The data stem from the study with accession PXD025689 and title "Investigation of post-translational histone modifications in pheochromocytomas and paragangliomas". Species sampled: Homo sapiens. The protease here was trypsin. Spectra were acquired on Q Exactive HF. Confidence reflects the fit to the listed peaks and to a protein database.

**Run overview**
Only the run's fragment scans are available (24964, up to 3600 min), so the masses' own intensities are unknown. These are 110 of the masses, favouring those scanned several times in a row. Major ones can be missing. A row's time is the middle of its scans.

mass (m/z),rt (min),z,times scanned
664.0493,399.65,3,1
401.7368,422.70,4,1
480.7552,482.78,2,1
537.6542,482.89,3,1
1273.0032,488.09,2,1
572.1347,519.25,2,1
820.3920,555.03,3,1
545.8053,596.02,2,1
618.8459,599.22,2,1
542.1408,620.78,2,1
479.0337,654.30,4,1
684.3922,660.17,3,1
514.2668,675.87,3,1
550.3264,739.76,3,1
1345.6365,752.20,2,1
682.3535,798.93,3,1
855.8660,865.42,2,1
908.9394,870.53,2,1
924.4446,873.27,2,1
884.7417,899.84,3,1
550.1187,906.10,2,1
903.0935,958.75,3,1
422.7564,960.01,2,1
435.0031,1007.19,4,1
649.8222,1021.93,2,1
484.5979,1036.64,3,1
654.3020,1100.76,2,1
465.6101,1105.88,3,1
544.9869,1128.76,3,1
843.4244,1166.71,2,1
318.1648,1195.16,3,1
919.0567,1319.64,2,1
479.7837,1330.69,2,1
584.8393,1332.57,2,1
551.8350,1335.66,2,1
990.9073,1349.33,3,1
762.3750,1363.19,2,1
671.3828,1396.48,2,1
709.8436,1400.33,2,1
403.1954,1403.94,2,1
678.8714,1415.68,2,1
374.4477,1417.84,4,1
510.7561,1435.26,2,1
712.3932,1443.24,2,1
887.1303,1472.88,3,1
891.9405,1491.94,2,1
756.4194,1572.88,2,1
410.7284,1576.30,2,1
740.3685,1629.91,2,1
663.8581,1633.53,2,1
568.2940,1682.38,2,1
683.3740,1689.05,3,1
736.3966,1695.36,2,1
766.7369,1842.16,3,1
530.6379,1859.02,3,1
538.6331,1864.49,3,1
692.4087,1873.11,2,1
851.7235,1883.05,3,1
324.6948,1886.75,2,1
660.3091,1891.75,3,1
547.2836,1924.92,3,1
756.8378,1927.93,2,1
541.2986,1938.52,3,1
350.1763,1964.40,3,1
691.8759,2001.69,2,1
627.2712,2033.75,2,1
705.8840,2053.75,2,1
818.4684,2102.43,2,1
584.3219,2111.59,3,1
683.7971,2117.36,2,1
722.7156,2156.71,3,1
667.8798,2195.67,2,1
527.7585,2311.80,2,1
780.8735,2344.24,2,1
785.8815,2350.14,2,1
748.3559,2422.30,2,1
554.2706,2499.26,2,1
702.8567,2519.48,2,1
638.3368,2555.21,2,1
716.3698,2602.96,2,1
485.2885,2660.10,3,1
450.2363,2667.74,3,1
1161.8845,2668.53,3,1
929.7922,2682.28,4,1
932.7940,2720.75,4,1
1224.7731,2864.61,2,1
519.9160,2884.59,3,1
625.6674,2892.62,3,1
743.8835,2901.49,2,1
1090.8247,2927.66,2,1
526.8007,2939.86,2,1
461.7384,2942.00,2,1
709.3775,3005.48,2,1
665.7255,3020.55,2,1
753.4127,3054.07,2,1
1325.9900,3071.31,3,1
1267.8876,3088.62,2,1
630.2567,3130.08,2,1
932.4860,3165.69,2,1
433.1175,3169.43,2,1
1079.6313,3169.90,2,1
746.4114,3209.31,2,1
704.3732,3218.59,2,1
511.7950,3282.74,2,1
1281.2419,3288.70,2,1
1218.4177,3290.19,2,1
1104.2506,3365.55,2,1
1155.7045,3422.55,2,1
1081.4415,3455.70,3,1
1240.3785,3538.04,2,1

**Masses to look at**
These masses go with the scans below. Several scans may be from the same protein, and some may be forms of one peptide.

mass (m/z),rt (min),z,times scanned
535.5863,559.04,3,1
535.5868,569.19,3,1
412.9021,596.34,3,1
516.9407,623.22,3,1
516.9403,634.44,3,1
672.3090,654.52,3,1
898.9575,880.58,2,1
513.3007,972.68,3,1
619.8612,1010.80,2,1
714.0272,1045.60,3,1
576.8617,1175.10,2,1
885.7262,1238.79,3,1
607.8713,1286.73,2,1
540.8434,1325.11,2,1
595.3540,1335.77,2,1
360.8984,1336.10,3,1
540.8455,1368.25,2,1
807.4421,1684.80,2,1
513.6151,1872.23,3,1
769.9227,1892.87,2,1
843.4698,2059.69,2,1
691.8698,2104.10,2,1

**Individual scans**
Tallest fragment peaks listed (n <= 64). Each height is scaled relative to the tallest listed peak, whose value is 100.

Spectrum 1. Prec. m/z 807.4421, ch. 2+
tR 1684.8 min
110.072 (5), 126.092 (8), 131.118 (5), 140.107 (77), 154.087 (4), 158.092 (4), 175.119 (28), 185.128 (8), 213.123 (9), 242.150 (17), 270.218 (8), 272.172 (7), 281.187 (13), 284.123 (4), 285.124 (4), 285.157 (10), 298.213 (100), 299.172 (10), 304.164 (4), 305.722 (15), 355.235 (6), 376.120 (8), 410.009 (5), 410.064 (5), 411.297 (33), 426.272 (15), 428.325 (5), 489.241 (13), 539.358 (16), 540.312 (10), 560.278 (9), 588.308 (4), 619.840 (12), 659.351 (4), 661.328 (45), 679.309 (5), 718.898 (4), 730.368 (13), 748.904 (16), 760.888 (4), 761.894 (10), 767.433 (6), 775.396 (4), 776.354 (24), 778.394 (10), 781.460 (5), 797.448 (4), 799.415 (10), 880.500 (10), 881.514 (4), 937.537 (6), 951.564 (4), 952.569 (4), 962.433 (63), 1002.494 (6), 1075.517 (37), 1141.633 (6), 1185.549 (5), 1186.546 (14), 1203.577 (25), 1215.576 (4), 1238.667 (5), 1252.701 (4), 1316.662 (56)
Proposed sequence: IK[Propionyl]LQIWDTAGQER
Confidence: 0.30
Close rivals: IK[Propionyl]IQLWDTAGQER, probability 0.30; IK[Propionyl]LQLWDTAGQER, probability 0.30
The I/L forms fit the peaks equally well.
Protein: Ras-related protein Rab-14 (RAB14, P61106) (or a close relative)
Fragment annotation, taking the likeliest candidate: 298.21 is b2; 962.43 is y8; 1316.66 is y11; 661.33 is y6; 1075.52 is y9; 411.30 is b3; 175.12 is y1; 1203.58 is y10; 776.35 is y7; 242.15 is int(LQ); 539.36 is b4; 426.27 is int(K[Propionyl]LQ); 1186.55 is y10-NH3; 489.24 is y4; 281.19 is b2-NH3; 560.28 is y5; 270.22 is a2; 355.24 is int(LQI); 158.09 is y1-NH3; 304.16 is y2

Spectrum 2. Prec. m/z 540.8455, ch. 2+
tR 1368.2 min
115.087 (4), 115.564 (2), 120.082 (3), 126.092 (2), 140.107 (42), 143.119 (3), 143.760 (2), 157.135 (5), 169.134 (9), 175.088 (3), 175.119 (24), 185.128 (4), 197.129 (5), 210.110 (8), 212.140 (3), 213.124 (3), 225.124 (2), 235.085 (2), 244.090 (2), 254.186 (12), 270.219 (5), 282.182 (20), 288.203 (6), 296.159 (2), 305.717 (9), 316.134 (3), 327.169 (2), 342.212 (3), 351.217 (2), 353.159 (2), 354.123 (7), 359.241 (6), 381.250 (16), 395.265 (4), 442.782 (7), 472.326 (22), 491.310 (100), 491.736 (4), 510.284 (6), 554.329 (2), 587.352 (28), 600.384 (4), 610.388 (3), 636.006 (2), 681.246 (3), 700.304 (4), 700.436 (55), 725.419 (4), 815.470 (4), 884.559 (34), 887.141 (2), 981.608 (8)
Proposed sequence: VPK[Propionyl]LDLK[Propionyl]R
Confidence: 0.90
Protein: Secretogranin-1 (CHGB, P05060)
Fragment annotation: 491.31 is y7^2; 700.44 is y5; 884.56 is y6; 587.35 is y4; 175.12 is y1; 472.33 is y3; 282.18 is int(PK[Propionyl]); 381.25 is b3; 254.19 is int(PK[Propionyl]-CO); 169.13 is a2; 981.61 is y7; 442.78 is y6^2; 359.24 is y2; 197.13 is b2; 395.27 is int(PK[Propionyl]L); 342.21 is y2-NH3

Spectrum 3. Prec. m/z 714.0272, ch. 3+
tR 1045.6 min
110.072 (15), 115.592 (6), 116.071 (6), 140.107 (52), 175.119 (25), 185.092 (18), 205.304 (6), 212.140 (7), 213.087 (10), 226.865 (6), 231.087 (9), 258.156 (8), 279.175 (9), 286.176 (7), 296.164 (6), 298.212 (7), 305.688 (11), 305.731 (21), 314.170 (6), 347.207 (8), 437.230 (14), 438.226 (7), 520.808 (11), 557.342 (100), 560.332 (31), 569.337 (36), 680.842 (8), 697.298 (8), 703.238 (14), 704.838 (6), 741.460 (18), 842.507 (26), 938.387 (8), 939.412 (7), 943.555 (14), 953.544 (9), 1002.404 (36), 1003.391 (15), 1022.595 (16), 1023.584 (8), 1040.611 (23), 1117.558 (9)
Proposed sequence: WLHSM[Oxidation]TDDPPTTK[Propionyl]PLTAR as its M+1 isotope
Confidence: 0.90
Protein: NADH dehydrogenase [ubiquinone] 1 alpha subcomplex subunit 12 (NDUFA12, Q9UI09)
Fragment annotation: 557.34 is y5; 1002.40 is b8; 569.34 is y10^2; 560.33 is y10-H2O^2; 842.51 is y7; 175.12 is y1; 1040.61 is y9; 741.46 is y6; 185.09 is int(DP-CO); 1022.60 is y9-H2O; 110.07 is imm. H; 437.23 is b3; 943.56 is y8; 520.81 is y9^2; 213.09 is int(DP); 279.18 is y5^2; 347.21 is y3; 1023.58 is y9-NH3; 286.18 is int(TK[Propionyl]); 296.16 is int(PPT)

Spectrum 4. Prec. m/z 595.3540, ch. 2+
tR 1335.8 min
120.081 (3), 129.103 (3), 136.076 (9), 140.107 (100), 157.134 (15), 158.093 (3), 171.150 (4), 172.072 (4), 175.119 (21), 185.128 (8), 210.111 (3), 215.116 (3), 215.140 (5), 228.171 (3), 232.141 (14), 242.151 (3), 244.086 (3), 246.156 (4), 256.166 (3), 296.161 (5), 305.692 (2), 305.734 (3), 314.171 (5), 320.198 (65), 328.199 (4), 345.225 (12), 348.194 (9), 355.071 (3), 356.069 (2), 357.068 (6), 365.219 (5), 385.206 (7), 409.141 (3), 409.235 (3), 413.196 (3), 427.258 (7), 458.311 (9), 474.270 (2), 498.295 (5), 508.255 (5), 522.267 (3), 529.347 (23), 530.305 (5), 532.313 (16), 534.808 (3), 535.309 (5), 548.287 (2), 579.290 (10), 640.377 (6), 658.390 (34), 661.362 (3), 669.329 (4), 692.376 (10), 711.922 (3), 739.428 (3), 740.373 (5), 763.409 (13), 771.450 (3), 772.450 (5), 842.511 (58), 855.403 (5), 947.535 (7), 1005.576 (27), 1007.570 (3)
Proposed sequence: K[Propionyl]YK[Propionyl]EALLGR
Confidence: 0.75
Close rivals: [Propionyl]-KYK[Propionyl]EALLGR, probability 0.15
These differ only in where the modification sits.
Protein: Rho GDP-dissociation inhibitor 1 (ARHGDIA, P52565)
Fragment annotation, taking the likeliest candidate: 320.20 is a2; 842.51 is y7; 658.39 is y6; 1005.58 is y8; 529.35 is y5; 175.12 is y1; 532.31 is b3; 157.13 is a1; 232.14 is y2; 345.23 is y3; 458.31 is y4; 136.08 is imm. Y; 348.19 is b2; 185.13 is int(AL); 385.21 is int(K[Propionyl]EA); 427.26 is int(EALL); 640.38 is y6-H2O; 314.17 is int(K[Propionyl]E); 498.30 is int(K[Propionyl]EAL); 296.16 is int(K[Propionyl]E-H2O); 328.20 is y3-NH3; 158.09 is y1-NH3; 661.36 is b4; 215.12 is y2-NH3

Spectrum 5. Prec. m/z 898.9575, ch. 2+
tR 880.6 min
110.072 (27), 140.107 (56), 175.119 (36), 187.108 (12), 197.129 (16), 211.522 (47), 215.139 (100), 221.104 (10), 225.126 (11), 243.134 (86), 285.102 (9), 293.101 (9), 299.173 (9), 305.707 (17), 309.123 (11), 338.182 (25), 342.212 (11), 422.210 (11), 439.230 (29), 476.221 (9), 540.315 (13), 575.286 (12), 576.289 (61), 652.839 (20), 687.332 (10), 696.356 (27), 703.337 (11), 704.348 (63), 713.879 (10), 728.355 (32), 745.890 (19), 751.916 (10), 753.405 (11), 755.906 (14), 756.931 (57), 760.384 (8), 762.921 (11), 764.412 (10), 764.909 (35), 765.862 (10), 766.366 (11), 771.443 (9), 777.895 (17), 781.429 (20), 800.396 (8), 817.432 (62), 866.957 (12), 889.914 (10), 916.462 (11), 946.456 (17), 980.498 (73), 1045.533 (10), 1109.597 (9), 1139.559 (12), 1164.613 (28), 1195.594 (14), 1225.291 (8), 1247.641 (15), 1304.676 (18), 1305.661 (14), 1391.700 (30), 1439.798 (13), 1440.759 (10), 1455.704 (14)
Proposed sequence: EIVSGM[Oxidation]K[Propionyl]YIQHTYR
Confidence: 0.90
Protein: Rho GDP-dissociation inhibitor 1 (ARHGDIA, P52565)
Fragment annotation: 215.14 is a2; 243.13 is b2; 980.50 is y7; 704.35 is y5; 817.43 is y6; 576.29 is y4; 175.12 is y1; 728.36 is y11^2; 1391.70 is y11-CH4SO; 439.23 is y3; 1164.61 is y8; 110.07 is imm. H; 696.36 is y11-CH4SO^2; 338.18 is y2; 745.89 is y12-CH4SO^2; 1304.68 is y10-CH4SO; 777.90 is y12^2; 1455.70 is y11; 187.11 is int(VS); 866.96 is precursor-CH4SO^2; 225.13 is b2-H2O; 476.22 is int(SGM[Oxidation]K[Propionyl])

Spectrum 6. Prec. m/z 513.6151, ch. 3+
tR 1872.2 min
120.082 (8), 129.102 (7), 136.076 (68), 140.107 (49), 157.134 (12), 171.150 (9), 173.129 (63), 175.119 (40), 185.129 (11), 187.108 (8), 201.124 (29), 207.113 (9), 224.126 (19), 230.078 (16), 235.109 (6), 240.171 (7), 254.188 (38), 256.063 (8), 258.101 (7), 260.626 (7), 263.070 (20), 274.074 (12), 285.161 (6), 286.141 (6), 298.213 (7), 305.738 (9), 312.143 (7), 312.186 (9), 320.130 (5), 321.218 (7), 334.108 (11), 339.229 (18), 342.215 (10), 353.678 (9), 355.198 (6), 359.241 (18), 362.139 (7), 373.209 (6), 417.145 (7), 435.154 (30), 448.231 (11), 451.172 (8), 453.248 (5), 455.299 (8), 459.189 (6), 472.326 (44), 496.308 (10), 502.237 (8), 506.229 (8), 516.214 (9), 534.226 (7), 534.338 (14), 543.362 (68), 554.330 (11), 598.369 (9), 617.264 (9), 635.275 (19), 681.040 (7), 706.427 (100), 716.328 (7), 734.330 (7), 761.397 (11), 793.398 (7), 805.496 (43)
Proposed sequence: TVTAM[Oxidation]DVVYALK[Propionyl]R
Confidence: 0.90
Protein: Histone H4 (H4C1, P62805)
Fragment annotation: 706.43 is y5; 136.08 is imm. Y; 543.36 is y4; 173.13 is a2; 472.33 is y3; 805.50 is y6; 175.12 is y1; 435.15 is int(TAM[Oxidation]D); 201.12 is b2; 263.07 is int(M[Oxidation]D); 635.28 is b6; 359.24 is y2; 157.13 is int(AL-CO); 334.11 is int(AM[Oxidation]D); 185.13 is int(AL); 342.22 is y2-NH3; 207.11 is int(YA-CO); 617.26 is b6-H2O; 502.24 is b5-H2O; 455.30 is y3-NH3; 716.33 is b7-H2O; 362.14 is int(M[Oxidation]DV); 298.21 is int(LK[Propionyl]); 355.20 is b4-H2O; 235.11 is int(YA); 373.21 is b4; 320.13 is int(TAM[Oxidation])

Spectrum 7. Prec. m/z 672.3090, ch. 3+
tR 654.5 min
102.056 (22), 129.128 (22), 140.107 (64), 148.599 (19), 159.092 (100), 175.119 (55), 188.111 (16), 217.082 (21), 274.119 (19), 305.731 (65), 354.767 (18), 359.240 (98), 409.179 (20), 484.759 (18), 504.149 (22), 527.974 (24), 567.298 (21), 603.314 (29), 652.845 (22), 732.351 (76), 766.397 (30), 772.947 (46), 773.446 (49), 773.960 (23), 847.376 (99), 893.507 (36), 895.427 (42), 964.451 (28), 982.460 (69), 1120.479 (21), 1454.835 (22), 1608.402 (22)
Proposed sequence: APRPQSEESWDEEDK[Propionyl]R
Confidence: 0.90
Protein: Secretogranin-1 (CHGB, P05060)
Fragment annotation: 159.09 is imm. W; 847.38 is y6; 359.24 is y2; 732.35 is y5; 982.46 is b9; 175.12 is y1; 895.43 is b8; 603.31 is y4; 964.45 is b9-H2O; 102.06 is imm. E; 217.08 is int(SE); 1120.48 is y8; 274.12 is int(SW)

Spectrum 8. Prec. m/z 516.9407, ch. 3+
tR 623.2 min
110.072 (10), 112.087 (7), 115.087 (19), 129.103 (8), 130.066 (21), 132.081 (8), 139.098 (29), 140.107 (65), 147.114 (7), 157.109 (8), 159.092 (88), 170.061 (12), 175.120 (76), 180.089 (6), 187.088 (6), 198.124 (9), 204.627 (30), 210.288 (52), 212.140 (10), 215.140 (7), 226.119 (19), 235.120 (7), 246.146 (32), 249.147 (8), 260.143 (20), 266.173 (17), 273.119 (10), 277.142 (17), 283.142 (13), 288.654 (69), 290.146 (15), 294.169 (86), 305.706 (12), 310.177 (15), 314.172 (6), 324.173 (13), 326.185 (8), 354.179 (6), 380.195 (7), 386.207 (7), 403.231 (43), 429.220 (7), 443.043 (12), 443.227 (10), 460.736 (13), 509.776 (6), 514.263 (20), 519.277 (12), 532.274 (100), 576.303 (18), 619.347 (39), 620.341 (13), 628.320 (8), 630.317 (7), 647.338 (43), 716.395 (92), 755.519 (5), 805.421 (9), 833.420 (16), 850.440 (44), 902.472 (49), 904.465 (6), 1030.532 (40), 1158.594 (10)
Proposed sequence: RHPQGAWK[Propionyl]ELDR
Confidence: 0.90
Protein: Secretogranin-1 (CHGB, P05060)
Fragment annotation: 532.27 is y4; 716.40 is y5; 159.09 is imm. W; 294.17 is b2; 175.12 is y1; 288.65 is b5^2; 902.47 is y6; 647.34 is b6; 403.23 is y3; 1030.53 is y8; 619.35 is a6; 514.26 is y4-H2O; 260.14 is b4^2; 226.12 is int(PQ); 576.30 is b5; 277.14 is b2-NH3; 266.17 is a2; 833.42 is b7; 290.15 is y2; 283.14 is int(PQG); 324.17 is b6^2; 519.28 is b4; 273.12 is y2-NH3; 443.23 is y6-NH3^2; 110.07 is imm. H; 1158.59 is y9; 198.12 is int(PQ-CO); 805.42 is a7; 157.11 is y1-H2O; 630.32 is b6-NH3; 235.12 is int(HP); 112.09 is imm. R-NH3; 386.21 is y3-NH3; 314.17 is int(K[Propionyl]E); 354.18 is int(PQGA)

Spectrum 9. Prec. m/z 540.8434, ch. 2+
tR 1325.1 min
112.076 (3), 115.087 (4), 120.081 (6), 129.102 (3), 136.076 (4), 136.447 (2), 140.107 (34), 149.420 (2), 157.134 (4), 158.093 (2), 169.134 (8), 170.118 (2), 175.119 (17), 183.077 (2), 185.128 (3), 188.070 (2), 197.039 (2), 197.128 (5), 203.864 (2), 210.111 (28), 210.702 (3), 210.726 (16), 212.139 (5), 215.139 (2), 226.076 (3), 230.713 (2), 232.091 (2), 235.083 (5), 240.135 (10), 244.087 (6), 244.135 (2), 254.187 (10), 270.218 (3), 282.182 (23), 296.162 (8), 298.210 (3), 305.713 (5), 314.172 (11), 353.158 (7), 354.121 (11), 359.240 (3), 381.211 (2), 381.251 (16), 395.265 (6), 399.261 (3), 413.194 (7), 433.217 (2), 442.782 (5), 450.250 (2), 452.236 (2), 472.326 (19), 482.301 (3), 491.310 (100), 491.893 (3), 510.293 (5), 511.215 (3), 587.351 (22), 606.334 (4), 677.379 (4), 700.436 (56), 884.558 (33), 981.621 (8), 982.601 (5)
Same precursor as scan 2, but 43 min earlier. Shared peaks include that scan's y2, y3, y4, y5, y6, y6^2, y7 and y7^2.
Proposed sequence: VPK[Propionyl]LDLK[Propionyl]R
Confidence: 0.90
Protein: Secretogranin-1 (CHGB, P05060)
Fragment annotation: 491.31 is y7^2; 700.44 is y5; 884.56 is y6; 282.18 is int(PK[Propionyl]); 587.35 is y4; 472.33 is y3; 175.12 is y1; 381.25 is b3; 254.19 is int(PK[Propionyl]-CO); 981.62 is y7; 169.13 is a2; 395.27 is int(PK[Propionyl]L); 510.29 is int(PK[Propionyl]LD); 442.78 is y6^2; 197.13 is b2; 482.30 is y7-H2O^2; 359.24 is y2; 158.09 is y1-NH3

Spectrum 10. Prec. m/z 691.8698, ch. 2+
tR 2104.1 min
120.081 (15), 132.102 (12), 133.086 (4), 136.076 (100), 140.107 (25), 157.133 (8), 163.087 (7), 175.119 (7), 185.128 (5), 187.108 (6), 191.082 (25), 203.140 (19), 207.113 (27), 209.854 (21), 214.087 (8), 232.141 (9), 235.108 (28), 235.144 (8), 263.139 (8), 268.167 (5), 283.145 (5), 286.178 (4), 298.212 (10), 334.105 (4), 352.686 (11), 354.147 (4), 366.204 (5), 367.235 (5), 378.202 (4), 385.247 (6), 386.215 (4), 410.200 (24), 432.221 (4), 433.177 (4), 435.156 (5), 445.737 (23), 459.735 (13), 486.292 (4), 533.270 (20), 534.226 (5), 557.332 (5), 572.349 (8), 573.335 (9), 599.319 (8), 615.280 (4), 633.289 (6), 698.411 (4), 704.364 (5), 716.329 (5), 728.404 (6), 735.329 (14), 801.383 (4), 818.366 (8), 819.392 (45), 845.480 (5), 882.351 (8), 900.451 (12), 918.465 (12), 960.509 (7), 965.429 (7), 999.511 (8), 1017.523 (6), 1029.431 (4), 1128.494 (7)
Proposed sequence: [Propionyl]-KTVTAM[Oxidation]DVVYAL
Confidence: 0.65
Close rivals: K[Propionyl]TVTAM[Oxidation]DVVYAL, probability 0.25
These differ only in where the modification sits.
Protein: Histone H4 (H4C1, P62805)
Fragment annotation, taking the likeliest candidate: 136.08 is imm. Y; 819.39 is b7; 235.11 is int(YA); 207.11 is int(YA-CO); 410.20 is b7^2; 203.14 is y2; 459.74 is b8^2; 132.10 is y1; 900.45 is b8-H2O; 918.47 is b8; 352.69 is b6^2; 235.14 is int(VY-CO); 999.51 is b9-H2O; 157.13 is a1; 263.14 is int(VY); 385.25 is b3; 1017.52 is b9; 704.36 is b6; 557.33 is b5; 366.20 is y3; 435.16 is int(TAM[Oxidation]D); 367.24 is b3-H2O; 268.17 is b2-H2O; 185.13 is b1; 286.18 is b2; 801.38 is b7-H2O; 334.11 is int(AM[Oxidation]D); 433.18 is int(AM[Oxidation]DV); 486.29 is b4

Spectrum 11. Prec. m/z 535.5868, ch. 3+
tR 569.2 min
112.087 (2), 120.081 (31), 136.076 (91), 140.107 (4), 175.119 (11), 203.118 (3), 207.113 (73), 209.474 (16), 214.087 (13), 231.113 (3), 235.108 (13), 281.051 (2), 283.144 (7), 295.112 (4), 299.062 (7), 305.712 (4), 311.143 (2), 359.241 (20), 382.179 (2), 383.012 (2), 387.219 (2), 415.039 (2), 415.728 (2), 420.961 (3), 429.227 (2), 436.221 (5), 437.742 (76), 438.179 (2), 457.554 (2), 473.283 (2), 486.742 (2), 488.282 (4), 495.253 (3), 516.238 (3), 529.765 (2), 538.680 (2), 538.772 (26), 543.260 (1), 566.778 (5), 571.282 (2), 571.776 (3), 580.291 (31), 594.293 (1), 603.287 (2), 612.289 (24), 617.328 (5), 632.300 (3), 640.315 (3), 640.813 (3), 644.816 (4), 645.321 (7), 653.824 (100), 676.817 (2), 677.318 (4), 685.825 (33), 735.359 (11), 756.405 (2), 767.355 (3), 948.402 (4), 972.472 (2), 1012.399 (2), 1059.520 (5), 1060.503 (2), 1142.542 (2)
Proposed sequence: AYFM[Oxidation]SDTREEK[Propionyl]R
Confidence: 0.90
Protein: Secretogranin-1 (CHGB, P05060)
Fragment annotation: 653.82 is y10-CH4SO^2; 136.08 is imm. Y; 437.74 is y6^2; 207.11 is a2; 685.83 is y10^2; 120.08 is imm. F; 580.29 is y9-CH4SO^2; 538.77 is y8^2; 612.29 is y9^2; 359.24 is y2; 235.11 is b2; 175.12 is y1; 735.36 is y11-CH4SO^2; 617.33 is y4; 295.11 is int(FM[Oxidation]); 488.28 is y3; 767.36 is y11^2; 495.25 is y7^2; 603.29 is y9-H2O^2; 382.18 is b3; 387.22 is y5^2; 756.41 is y5-NH3; 529.77 is y8-H2O^2; 972.47 is y7-NH3; 676.82 is y10-H2O^2; 429.23 is y6-NH3^2; 486.74 is y7-NH3^2; 112.09 is imm. R-NH3; 457.55 is y10^3

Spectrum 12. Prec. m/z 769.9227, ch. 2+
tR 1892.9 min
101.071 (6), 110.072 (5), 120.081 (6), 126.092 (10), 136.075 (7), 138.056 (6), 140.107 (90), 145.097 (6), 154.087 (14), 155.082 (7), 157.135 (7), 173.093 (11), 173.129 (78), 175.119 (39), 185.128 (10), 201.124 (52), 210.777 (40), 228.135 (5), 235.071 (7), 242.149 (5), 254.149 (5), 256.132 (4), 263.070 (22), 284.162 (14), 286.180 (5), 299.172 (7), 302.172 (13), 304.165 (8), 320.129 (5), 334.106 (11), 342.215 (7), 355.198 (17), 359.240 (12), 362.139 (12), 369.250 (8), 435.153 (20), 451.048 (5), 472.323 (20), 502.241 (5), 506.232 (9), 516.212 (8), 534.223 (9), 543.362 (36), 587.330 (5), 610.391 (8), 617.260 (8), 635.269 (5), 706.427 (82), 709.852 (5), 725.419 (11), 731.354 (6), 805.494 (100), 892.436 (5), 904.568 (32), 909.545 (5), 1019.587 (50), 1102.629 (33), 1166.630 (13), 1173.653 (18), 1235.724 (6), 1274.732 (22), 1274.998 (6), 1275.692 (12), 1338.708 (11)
The same neutral mass as scan 6, in a different charge state, but 21 min later. The peaks in common include scan 6's b2, b6, y1, y2, y3, y4, y5 and y6.
Proposed sequence: TVTAM[Oxidation]DVVYALK[Propionyl]R
Confidence: 0.90
Protein: Histone H4 (H4C1, P62805)
Fragment annotation: 805.49 is y6; 706.43 is y5; 173.13 is a2; 201.12 is b2; 1019.59 is y8; 175.12 is y1; 543.36 is y4; 1102.63 is y9-CH4SO; 904.57 is y7; 263.07 is int(M[Oxidation]D); 435.15 is int(TAM[Oxidation]D); 472.32 is y3; 355.20 is b4-H2O; 284.16 is b3-H2O; 1166.63 is y9; 302.17 is b3; 359.24 is y2; 362.14 is int(M[Oxidation]DV); 1338.71 is y11; 334.11 is int(AM[Oxidation]D); 173.09 is int(TA); 185.13 is int(AL); 617.26 is b6-H2O; 369.25 is int(ALK[Propionyl]); 157.14 is int(AL-CO); 136.08 is imm. Y; 155.08 is int(TA-H2O); 342.22 is y2-NH3; 145.10 is int(TA-CO); 635.27 is b6; 320.13 is int(TAM[Oxidation])

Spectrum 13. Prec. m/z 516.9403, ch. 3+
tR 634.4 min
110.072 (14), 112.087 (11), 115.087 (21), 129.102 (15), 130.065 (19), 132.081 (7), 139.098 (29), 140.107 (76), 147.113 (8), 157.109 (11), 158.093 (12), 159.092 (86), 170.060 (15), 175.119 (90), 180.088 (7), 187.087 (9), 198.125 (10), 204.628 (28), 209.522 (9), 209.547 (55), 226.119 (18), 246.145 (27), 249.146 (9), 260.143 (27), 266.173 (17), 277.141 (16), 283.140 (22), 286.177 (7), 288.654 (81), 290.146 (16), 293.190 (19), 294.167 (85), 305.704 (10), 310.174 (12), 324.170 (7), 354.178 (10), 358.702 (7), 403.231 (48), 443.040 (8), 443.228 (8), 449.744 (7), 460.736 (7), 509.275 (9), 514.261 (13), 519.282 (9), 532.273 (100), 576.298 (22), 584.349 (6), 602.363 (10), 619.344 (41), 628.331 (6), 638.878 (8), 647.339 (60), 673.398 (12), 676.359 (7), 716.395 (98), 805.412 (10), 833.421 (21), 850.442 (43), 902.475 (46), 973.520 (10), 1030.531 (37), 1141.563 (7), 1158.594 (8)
Same precursor as scan 8, but 11 min later. Shared peaks include that scan's y1, y2, y3, y4, y5, y6, y8 and y9.
Proposed sequence: RHPQGAWK[Propionyl]ELDR
Confidence: 0.90
Protein: Secretogranin-1 (CHGB, P05060)
Fragment annotation: 532.27 is y4; 716.40 is y5; 175.12 is y1; 159.09 is imm. W; 294.17 is b2; 288.65 is b5^2; 647.34 is b6; 403.23 is y3; 902.48 is y6; 619.34 is a6; 1030.53 is y8; 260.14 is b4^2; 576.30 is b5; 283.14 is int(PQG); 833.42 is b7; 226.12 is int(PQ); 266.17 is a2; 277.14 is b2-NH3; 290.15 is y2; 110.07 is imm. H; 514.26 is y4-H2O; 158.09 is y1-NH3; 112.09 is imm. R-NH3; 157.11 is y1-H2O; 973.52 is y7; 198.13 is int(PQ-CO); 354.18 is int(PQGA); 509.28 is b8^2; 519.28 is b4; 443.23 is y6-NH3^2; 1158.59 is y9; 358.70 is y5^2; 324.17 is b6^2; 1141.56 is y9-NH3; 628.33 is y10^2

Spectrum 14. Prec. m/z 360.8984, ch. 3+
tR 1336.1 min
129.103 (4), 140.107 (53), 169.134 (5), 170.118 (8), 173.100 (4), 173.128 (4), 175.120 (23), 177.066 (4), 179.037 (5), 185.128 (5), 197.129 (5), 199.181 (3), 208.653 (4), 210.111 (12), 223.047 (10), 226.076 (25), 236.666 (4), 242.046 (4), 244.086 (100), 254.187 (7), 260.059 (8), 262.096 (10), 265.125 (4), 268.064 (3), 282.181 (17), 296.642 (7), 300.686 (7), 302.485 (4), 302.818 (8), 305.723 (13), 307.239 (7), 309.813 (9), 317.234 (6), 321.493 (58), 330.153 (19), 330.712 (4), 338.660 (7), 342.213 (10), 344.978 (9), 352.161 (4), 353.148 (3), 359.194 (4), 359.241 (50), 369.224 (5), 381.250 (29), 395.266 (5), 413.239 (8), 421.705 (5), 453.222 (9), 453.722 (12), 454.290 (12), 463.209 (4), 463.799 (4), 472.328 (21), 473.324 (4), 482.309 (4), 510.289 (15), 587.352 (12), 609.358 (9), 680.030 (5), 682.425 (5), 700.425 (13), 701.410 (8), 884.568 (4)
Same neutral mass as scan 9, at another charge, but 11 min later. Recurring here: that scan's b2, b3, y1, y2, y3 and y4.
Proposed sequence: VPK[Propionyl]LDLK[Propionyl]R
Confidence: 0.90
Protein: Secretogranin-1 (CHGB, P05060)
Fragment annotation: 359.24 is y2; 381.25 is b3; 175.12 is y1; 472.33 is y3; 510.29 is int(PK[Propionyl]LD); 587.35 is y4; 342.21 is y2-NH3; 609.36 is b5; 413.24 is int(K[Propionyl]LD); 395.27 is int(PK[Propionyl]L); 197.13 is b2; 682.43 is y5-H2O; 169.13 is a2; 482.31 is y7-H2O^2; 236.67 is y3^2

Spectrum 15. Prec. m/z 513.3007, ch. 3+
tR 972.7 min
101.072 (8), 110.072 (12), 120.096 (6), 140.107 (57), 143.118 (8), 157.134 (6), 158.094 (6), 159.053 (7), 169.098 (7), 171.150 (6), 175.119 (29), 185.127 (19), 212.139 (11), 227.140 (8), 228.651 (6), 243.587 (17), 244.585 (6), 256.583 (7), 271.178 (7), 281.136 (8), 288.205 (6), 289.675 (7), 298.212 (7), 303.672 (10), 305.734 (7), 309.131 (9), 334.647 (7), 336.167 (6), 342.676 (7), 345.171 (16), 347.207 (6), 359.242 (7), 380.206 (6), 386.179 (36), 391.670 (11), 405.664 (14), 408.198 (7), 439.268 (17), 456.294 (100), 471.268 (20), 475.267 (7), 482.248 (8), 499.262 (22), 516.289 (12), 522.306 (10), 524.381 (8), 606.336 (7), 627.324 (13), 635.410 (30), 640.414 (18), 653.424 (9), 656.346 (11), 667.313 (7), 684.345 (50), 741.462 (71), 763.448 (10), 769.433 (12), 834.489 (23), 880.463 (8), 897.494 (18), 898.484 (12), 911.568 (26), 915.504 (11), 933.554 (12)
Proposed sequence: RDNIQGITK[Propionyl]PAIR
Confidence: 0.90
Protein: Histone H4 (H4C1, P62805)
Fragment annotation: 456.29 is y4; 741.46 is y6; 684.35 is b6; 386.18 is b3; 175.12 is y1; 911.57 is y8; 499.26 is b4; 471.27 is a4; 185.13 is int(AI); 640.41 is y5; 439.27 is y4-NH3; 627.32 is b5; 898.48 is b8; 656.35 is a6; 880.46 is b8-H2O; 101.07 is imm. Q; 271.18 is y2-NH3; 359.24 is y3; 342.68 is b6^2; 667.31 is b6-NH3; 169.10 is int(PA); 228.65 is y4^2; 157.13 is int(AI-CO); 288.21 is y2; 158.09 is y1-NH3

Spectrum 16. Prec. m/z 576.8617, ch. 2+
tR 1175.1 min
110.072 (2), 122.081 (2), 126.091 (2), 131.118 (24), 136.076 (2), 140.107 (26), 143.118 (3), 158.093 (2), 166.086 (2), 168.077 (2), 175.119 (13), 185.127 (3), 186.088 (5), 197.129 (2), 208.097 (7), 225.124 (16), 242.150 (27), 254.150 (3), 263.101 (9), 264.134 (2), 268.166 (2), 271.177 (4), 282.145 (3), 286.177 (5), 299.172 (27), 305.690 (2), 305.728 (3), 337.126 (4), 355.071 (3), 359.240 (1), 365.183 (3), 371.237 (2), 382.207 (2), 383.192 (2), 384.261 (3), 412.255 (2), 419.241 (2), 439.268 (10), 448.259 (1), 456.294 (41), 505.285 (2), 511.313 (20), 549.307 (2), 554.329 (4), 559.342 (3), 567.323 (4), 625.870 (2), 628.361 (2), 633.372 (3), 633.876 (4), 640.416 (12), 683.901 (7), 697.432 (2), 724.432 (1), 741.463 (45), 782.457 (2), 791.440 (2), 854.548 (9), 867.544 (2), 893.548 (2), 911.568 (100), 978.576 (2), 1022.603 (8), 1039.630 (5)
Against scan 15, the neutral mass is about 385.17 Da lighter. The peaks in common include scan 15's y1, y3, y4, y5, y6 and y8. Shifted by that mass: that scan's b5 to 242.15 (b2 here), b6 to 299.17 (b3 here).
Proposed sequence: IQGITK[Propionyl]PAIR
Confidence: 0.90
Protein: Histone H4 (H4C1, P62805)
Fragment annotation: 911.57 is y8; 741.46 is y6; 456.29 is y4; 299.17 is b3; 242.15 is b2; 511.31 is y9-H2O^2; 225.12 is b2-NH3; 175.12 is y1; 640.42 is y5; 439.27 is y4-NH3; 854.55 is y7; 1022.60 is y9-NH3; 186.09 is int(QG); 286.18 is int(TK[Propionyl]); 1039.63 is y9; 271.18 is a3; 384.26 is a4; 282.15 is b3-NH3; 185.13 is int(AI); 697.43 is b6; 371.24 is y6^2; 268.17 is int(TK[Propionyl]-H2O); 412.26 is b4; 158.09 is y1-NH3; 359.24 is y3; 724.43 is y6-NH3

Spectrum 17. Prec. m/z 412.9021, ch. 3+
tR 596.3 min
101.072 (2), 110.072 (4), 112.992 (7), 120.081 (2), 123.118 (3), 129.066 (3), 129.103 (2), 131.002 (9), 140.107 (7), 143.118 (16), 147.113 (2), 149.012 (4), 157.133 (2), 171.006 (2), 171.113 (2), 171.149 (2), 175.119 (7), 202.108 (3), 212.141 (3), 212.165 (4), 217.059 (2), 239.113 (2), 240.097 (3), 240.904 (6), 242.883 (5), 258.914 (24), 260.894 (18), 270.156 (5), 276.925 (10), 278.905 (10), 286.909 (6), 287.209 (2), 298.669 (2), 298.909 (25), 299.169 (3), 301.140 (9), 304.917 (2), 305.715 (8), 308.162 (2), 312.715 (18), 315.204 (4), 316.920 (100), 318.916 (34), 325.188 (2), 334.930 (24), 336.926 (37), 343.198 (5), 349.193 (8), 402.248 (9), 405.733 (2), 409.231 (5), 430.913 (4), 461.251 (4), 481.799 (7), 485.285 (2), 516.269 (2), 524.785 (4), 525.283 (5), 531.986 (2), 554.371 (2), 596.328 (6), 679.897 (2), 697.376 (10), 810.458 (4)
Proposed sequence: GLQQITGHGGLR
Confidence: 0.99
Protein: NADH dehydrogenase [ubiquinone] 1 alpha subcomplex subunit 12 (NDUFA12, Q9UI09)
Fragment annotation: 143.12 is a2; 697.38 is y7; 402.25 is y4; 349.19 is y7^2; 175.12 is y1; 596.33 is y6; 270.16 is y5^2; 525.28 is y10-NH3^2; 524.79 is y10-H2O^2; 110.07 is imm. H; 461.25 is y9-NH3^2; 810.46 is y8; 299.17 is b3; 101.07 is imm. Q; 298.67 is y6^2; 405.73 is y8^2; 171.11 is b2

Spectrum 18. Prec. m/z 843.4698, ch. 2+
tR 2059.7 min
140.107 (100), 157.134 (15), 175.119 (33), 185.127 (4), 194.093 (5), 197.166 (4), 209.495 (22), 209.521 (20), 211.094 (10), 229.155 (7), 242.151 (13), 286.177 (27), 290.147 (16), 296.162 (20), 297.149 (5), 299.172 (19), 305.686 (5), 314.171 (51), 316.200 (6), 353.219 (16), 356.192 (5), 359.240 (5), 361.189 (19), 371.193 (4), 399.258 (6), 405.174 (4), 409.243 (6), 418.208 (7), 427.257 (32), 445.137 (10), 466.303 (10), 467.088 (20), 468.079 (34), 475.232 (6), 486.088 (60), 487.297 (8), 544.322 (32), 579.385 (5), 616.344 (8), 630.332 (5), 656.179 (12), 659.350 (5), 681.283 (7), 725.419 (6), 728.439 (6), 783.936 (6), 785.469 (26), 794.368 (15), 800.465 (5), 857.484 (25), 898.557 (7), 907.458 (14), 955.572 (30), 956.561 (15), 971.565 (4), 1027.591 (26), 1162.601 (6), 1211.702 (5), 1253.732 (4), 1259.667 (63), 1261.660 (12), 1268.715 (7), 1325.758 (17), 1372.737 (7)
Proposed sequence: K[Propionyl]EIPAK[Propionyl]IIFEDDR
Confidence: 0.75
Close rivals: [Propionyl]-KEIPAK[Propionyl]IIFEDDR, probability 0.15
These differ only in where the modification sits.
Protein: Adenosine 5'-monophosphoramidase HINT1 (HINT1, P49773)
Fragment annotation, taking the likeliest candidate: 1259.67 is y10; 314.17 is b2; 175.12 is y1; 427.26 is b3; 286.18 is a2; 296.16 is b2-H2O; 353.22 is int(PAK[Propionyl]); 290.15 is y2; 157.13 is a1; 794.37 is y6; 907.46 is y7; 466.30 is int(IPAK[Propionyl]); 681.28 is y5; 1372.74 is y11; 399.26 is a3; 409.24 is b3-H2O; 1162.60 is y9; 630.33 is y10^2; 579.39 is int(PAK[Propionyl]II); 297.15 is b2-NH3; 405.17 is y3

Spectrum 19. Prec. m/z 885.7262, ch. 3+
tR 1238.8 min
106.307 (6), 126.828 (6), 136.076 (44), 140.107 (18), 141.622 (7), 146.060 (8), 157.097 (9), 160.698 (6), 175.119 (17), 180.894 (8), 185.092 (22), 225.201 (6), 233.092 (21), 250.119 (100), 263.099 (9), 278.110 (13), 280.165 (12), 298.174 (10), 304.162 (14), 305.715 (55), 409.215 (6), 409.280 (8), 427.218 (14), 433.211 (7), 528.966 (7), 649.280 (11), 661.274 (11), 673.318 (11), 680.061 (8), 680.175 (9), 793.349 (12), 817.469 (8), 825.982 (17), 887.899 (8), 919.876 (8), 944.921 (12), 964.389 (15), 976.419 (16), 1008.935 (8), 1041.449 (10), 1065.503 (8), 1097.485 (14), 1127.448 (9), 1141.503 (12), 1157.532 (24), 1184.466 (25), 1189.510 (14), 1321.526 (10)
Proposed sequence: NYPSLELDK[Propionyl]M[Oxidation]AHGYGEESEEER
Confidence: 0.85
Protein: Secretogranin-1 (CHGB, P05060)
Fragment annotation: 250.12 is a2; 136.08 is imm. Y; 1184.47 is y10; 1157.53 is y20-CH4SO^2; 185.09 is int(PS); 175.12 is y1; 976.42 is y16^2; 964.39 is y8; 304.16 is y2; 1189.51 is y20^2; 427.22 is int(PSLE); 1097.49 is y18^2; 278.11 is b2; 793.35 is y20^3; 280.17 is int(PSL-H2O); 649.28 is y5; 661.27 is y11^2; 298.17 is int(PSL); 1321.53 is y11; 1127.45 is y9; 157.10 is int(PS-CO); 919.88 is y15^2; 433.21 is y3

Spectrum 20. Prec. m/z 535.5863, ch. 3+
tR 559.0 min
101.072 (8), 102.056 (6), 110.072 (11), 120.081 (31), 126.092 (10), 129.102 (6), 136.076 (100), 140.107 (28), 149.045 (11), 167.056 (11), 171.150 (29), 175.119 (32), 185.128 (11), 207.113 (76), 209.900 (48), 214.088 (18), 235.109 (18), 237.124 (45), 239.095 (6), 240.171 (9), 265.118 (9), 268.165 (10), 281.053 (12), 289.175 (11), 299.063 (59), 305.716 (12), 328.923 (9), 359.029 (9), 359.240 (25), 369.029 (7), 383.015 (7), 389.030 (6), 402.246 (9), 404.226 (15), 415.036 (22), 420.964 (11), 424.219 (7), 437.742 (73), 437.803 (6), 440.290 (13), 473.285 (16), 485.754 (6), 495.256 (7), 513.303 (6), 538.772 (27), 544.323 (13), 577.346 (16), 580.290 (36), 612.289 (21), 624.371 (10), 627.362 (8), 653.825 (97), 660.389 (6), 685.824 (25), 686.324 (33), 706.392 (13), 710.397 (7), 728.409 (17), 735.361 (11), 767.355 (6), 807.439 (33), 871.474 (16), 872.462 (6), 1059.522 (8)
Same precursor as scan 11, but 10 min earlier. The peaks in common include that scan's y1, y2, y6^2, y7^2, y8^2, y9^2, y10^2 and y11^2.
Proposed sequence: AYFM[Oxidation]SDTREEK[Propionyl]R
Confidence: 0.90
Protein: Secretogranin-1 (CHGB, P05060)
Fragment annotation: 136.08 is imm. Y; 653.83 is y10-CH4SO^2; 207.11 is a2; 437.74 is y6^2; 580.29 is y9-CH4SO^2; 686.32 is y10^2+i; 175.12 is y1; 120.08 is imm. F; 538.77 is y8^2; 359.24 is y2; 685.82 is y10^2; 612.29 is y9^2; 235.11 is b2; 735.36 is y11-CH4SO^2; 495.26 is y7^2; 767.36 is y11^2; 102.06 is imm. E

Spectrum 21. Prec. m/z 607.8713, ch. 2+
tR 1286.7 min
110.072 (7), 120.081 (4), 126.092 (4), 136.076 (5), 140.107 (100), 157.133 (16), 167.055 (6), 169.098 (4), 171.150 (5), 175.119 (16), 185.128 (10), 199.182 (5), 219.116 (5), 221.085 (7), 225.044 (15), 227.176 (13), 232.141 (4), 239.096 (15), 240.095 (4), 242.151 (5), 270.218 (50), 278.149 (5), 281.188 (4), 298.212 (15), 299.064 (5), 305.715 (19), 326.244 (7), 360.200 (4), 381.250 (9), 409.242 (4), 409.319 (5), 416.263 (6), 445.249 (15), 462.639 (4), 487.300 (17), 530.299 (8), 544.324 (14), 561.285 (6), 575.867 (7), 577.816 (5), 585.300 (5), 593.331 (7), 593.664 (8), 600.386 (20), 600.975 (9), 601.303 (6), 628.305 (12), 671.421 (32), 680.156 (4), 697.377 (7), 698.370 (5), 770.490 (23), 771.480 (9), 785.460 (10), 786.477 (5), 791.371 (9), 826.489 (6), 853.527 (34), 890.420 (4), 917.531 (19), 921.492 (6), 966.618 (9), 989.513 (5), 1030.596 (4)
Proposed sequence: K[Propionyl]LM[Oxidation]VALAK[Propionyl]GR
Confidence: 0.70
Close rivals: [Propionyl]-KLM[Oxidation]VALAK[Propionyl]GR, probability 0.20
These differ only in where the modification sits.
Protein: Annexin A2 (ANXA2, P07355) (or a close relative)
Fragment annotation, taking the likeliest candidate: 270.22 is a2; 853.53 is y8-CH4SO; 671.42 is y6; 770.49 is y7; 600.39 is y5; 917.53 is y8; 487.30 is y4; 175.12 is y1; 157.13 is a1; 298.21 is b2; 445.25 is b3; 381.25 is b3-CH4SO; 966.62 is y9-CH4SO; 575.87 is precursor-CH4SO^2; 416.26 is y3; 232.14 is y2; 281.19 is b2-NH3

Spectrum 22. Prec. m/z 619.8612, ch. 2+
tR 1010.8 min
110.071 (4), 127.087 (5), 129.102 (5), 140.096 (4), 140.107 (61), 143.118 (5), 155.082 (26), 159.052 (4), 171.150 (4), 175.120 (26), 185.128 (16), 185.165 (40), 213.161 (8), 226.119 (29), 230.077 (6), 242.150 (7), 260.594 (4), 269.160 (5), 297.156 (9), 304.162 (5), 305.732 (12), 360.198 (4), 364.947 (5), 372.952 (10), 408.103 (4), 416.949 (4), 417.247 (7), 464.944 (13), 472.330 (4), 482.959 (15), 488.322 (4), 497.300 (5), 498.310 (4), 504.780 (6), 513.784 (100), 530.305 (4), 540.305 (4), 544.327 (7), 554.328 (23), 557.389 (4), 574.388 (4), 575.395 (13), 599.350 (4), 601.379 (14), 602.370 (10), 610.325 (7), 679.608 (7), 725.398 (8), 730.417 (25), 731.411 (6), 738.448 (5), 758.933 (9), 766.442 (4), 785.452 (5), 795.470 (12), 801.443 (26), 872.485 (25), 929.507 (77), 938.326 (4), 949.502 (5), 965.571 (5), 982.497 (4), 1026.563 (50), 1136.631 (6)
Proposed sequence: VIPGAAEK[Propionyl]IER
Confidence: 0.90
Protein: Septin-2 (SEPTIN2, Q15019)
Fragment annotation: 513.78 is y9^2; 929.51 is y8; 1026.56 is y9; 185.17 is a2; 226.12 is int(PGA); 155.08 is int(PG); 175.12 is y1; 801.44 is y6; 872.49 is y7; 730.42 is y5; 297.16 is int(PGAA); 213.16 is b2; 417.25 is y3; 610.33 is int(PGAAEK[Propionyl]); 504.78 is y9-H2O^2; 304.16 is y2; 127.09 is int(PG-CO)

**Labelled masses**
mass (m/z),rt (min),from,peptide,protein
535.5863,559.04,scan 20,AYFM[Oxidation]SDTREEK[Propionyl]R,CHGB
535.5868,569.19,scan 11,AYFM[Oxidation]SDTREEK[Propionyl]R,CHGB
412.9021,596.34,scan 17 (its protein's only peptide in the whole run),GLQQITGHGGLR,NDUFA12 (rests on one peptide)
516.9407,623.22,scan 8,RHPQGAWK[Propionyl]ELDR,CHGB
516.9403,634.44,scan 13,RHPQGAWK[Propionyl]ELDR,CHGB
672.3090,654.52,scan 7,APRPQSEESWDEEDK[Propionyl]R,CHGB
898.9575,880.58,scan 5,EIVSGM[Oxidation]K[Propionyl]YIQHTYR,ARHGDIA
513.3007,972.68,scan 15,RDNIQGITK[Propionyl]PAIR,H4C1
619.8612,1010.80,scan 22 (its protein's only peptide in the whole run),VIPGAAEK[Propionyl]IER,SEPTIN2 (rests on one peptide)
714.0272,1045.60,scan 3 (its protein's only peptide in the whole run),WLHSM[Oxidation]TDDPPTTK[Propionyl]PLTAR as its M+1 isotope,NDUFA12 (rests on one peptide)
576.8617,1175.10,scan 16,IQGITK[Propionyl]PAIR,H4C1
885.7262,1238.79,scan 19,NYPSLELDK[Propionyl]M[Oxidation]AHGYGEESEEER,CHGB
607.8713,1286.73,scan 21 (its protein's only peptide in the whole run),K[Propionyl]LM[Oxidation]VALAK[Propionyl]GR (site uncertain),ANXA2 (or a close relative) (rests on one peptide)
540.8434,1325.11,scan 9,VPK[Propionyl]LDLK[Propionyl]R,CHGB
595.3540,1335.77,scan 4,K[Propionyl]YK[Propionyl]EALLGR (site uncertain),ARHGDIA
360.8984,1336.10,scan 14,VPK[Propionyl]LDLK[Propionyl]R,CHGB
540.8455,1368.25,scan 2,VPK[Propionyl]LDLK[Propionyl]R,CHGB
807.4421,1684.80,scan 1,IK[Propionyl]LQIWDTAGQER (I or L uncertain),RAB14 (or a close relative)
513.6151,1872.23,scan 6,TVTAM[Oxidation]DVVYALK[Propionyl]R,H4C1
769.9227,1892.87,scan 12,TVTAM[Oxidation]DVVYALK[Propionyl]R,H4C1
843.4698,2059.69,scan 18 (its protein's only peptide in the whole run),K[Propionyl]EIPAK[Propionyl]IIFEDDR (site uncertain),HINT1 (rests on one peptide)
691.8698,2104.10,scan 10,[Propionyl]-KTVTAM[Oxidation]DVVYAL (site uncertain),H4C1

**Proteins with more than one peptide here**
- Scans 2, 7, 8, 9, 11, 13, 14, 19 and 20: 5 peptides of Secretogranin-1 (CHGB, P05060). These scans cover residues 372-409, 428-439, 458-469 and 592-599 of its 677 residues.
- Scans 3 and 17: 2 peptides of NADH dehydrogenase [ubiquinone] 1 alpha subcomplex subunit 12 (NDUFA12, Q9UI09). These scans cover residues 10-21 and 89-106 of its 145 residues.
- Scans 4 and 5: 2 peptides of Rho GDP-dissociation inhibitor 1 (ARHGDIA, P52565). These scans cover residues 50-58 and 121-134 of its 204 residues.
- Scans 6, 10, 12, 15 and 16: 4 peptides of Histone H4 (H4C1, P62805). These scans cover residues 24-36 and 80-93 of its 103 residues.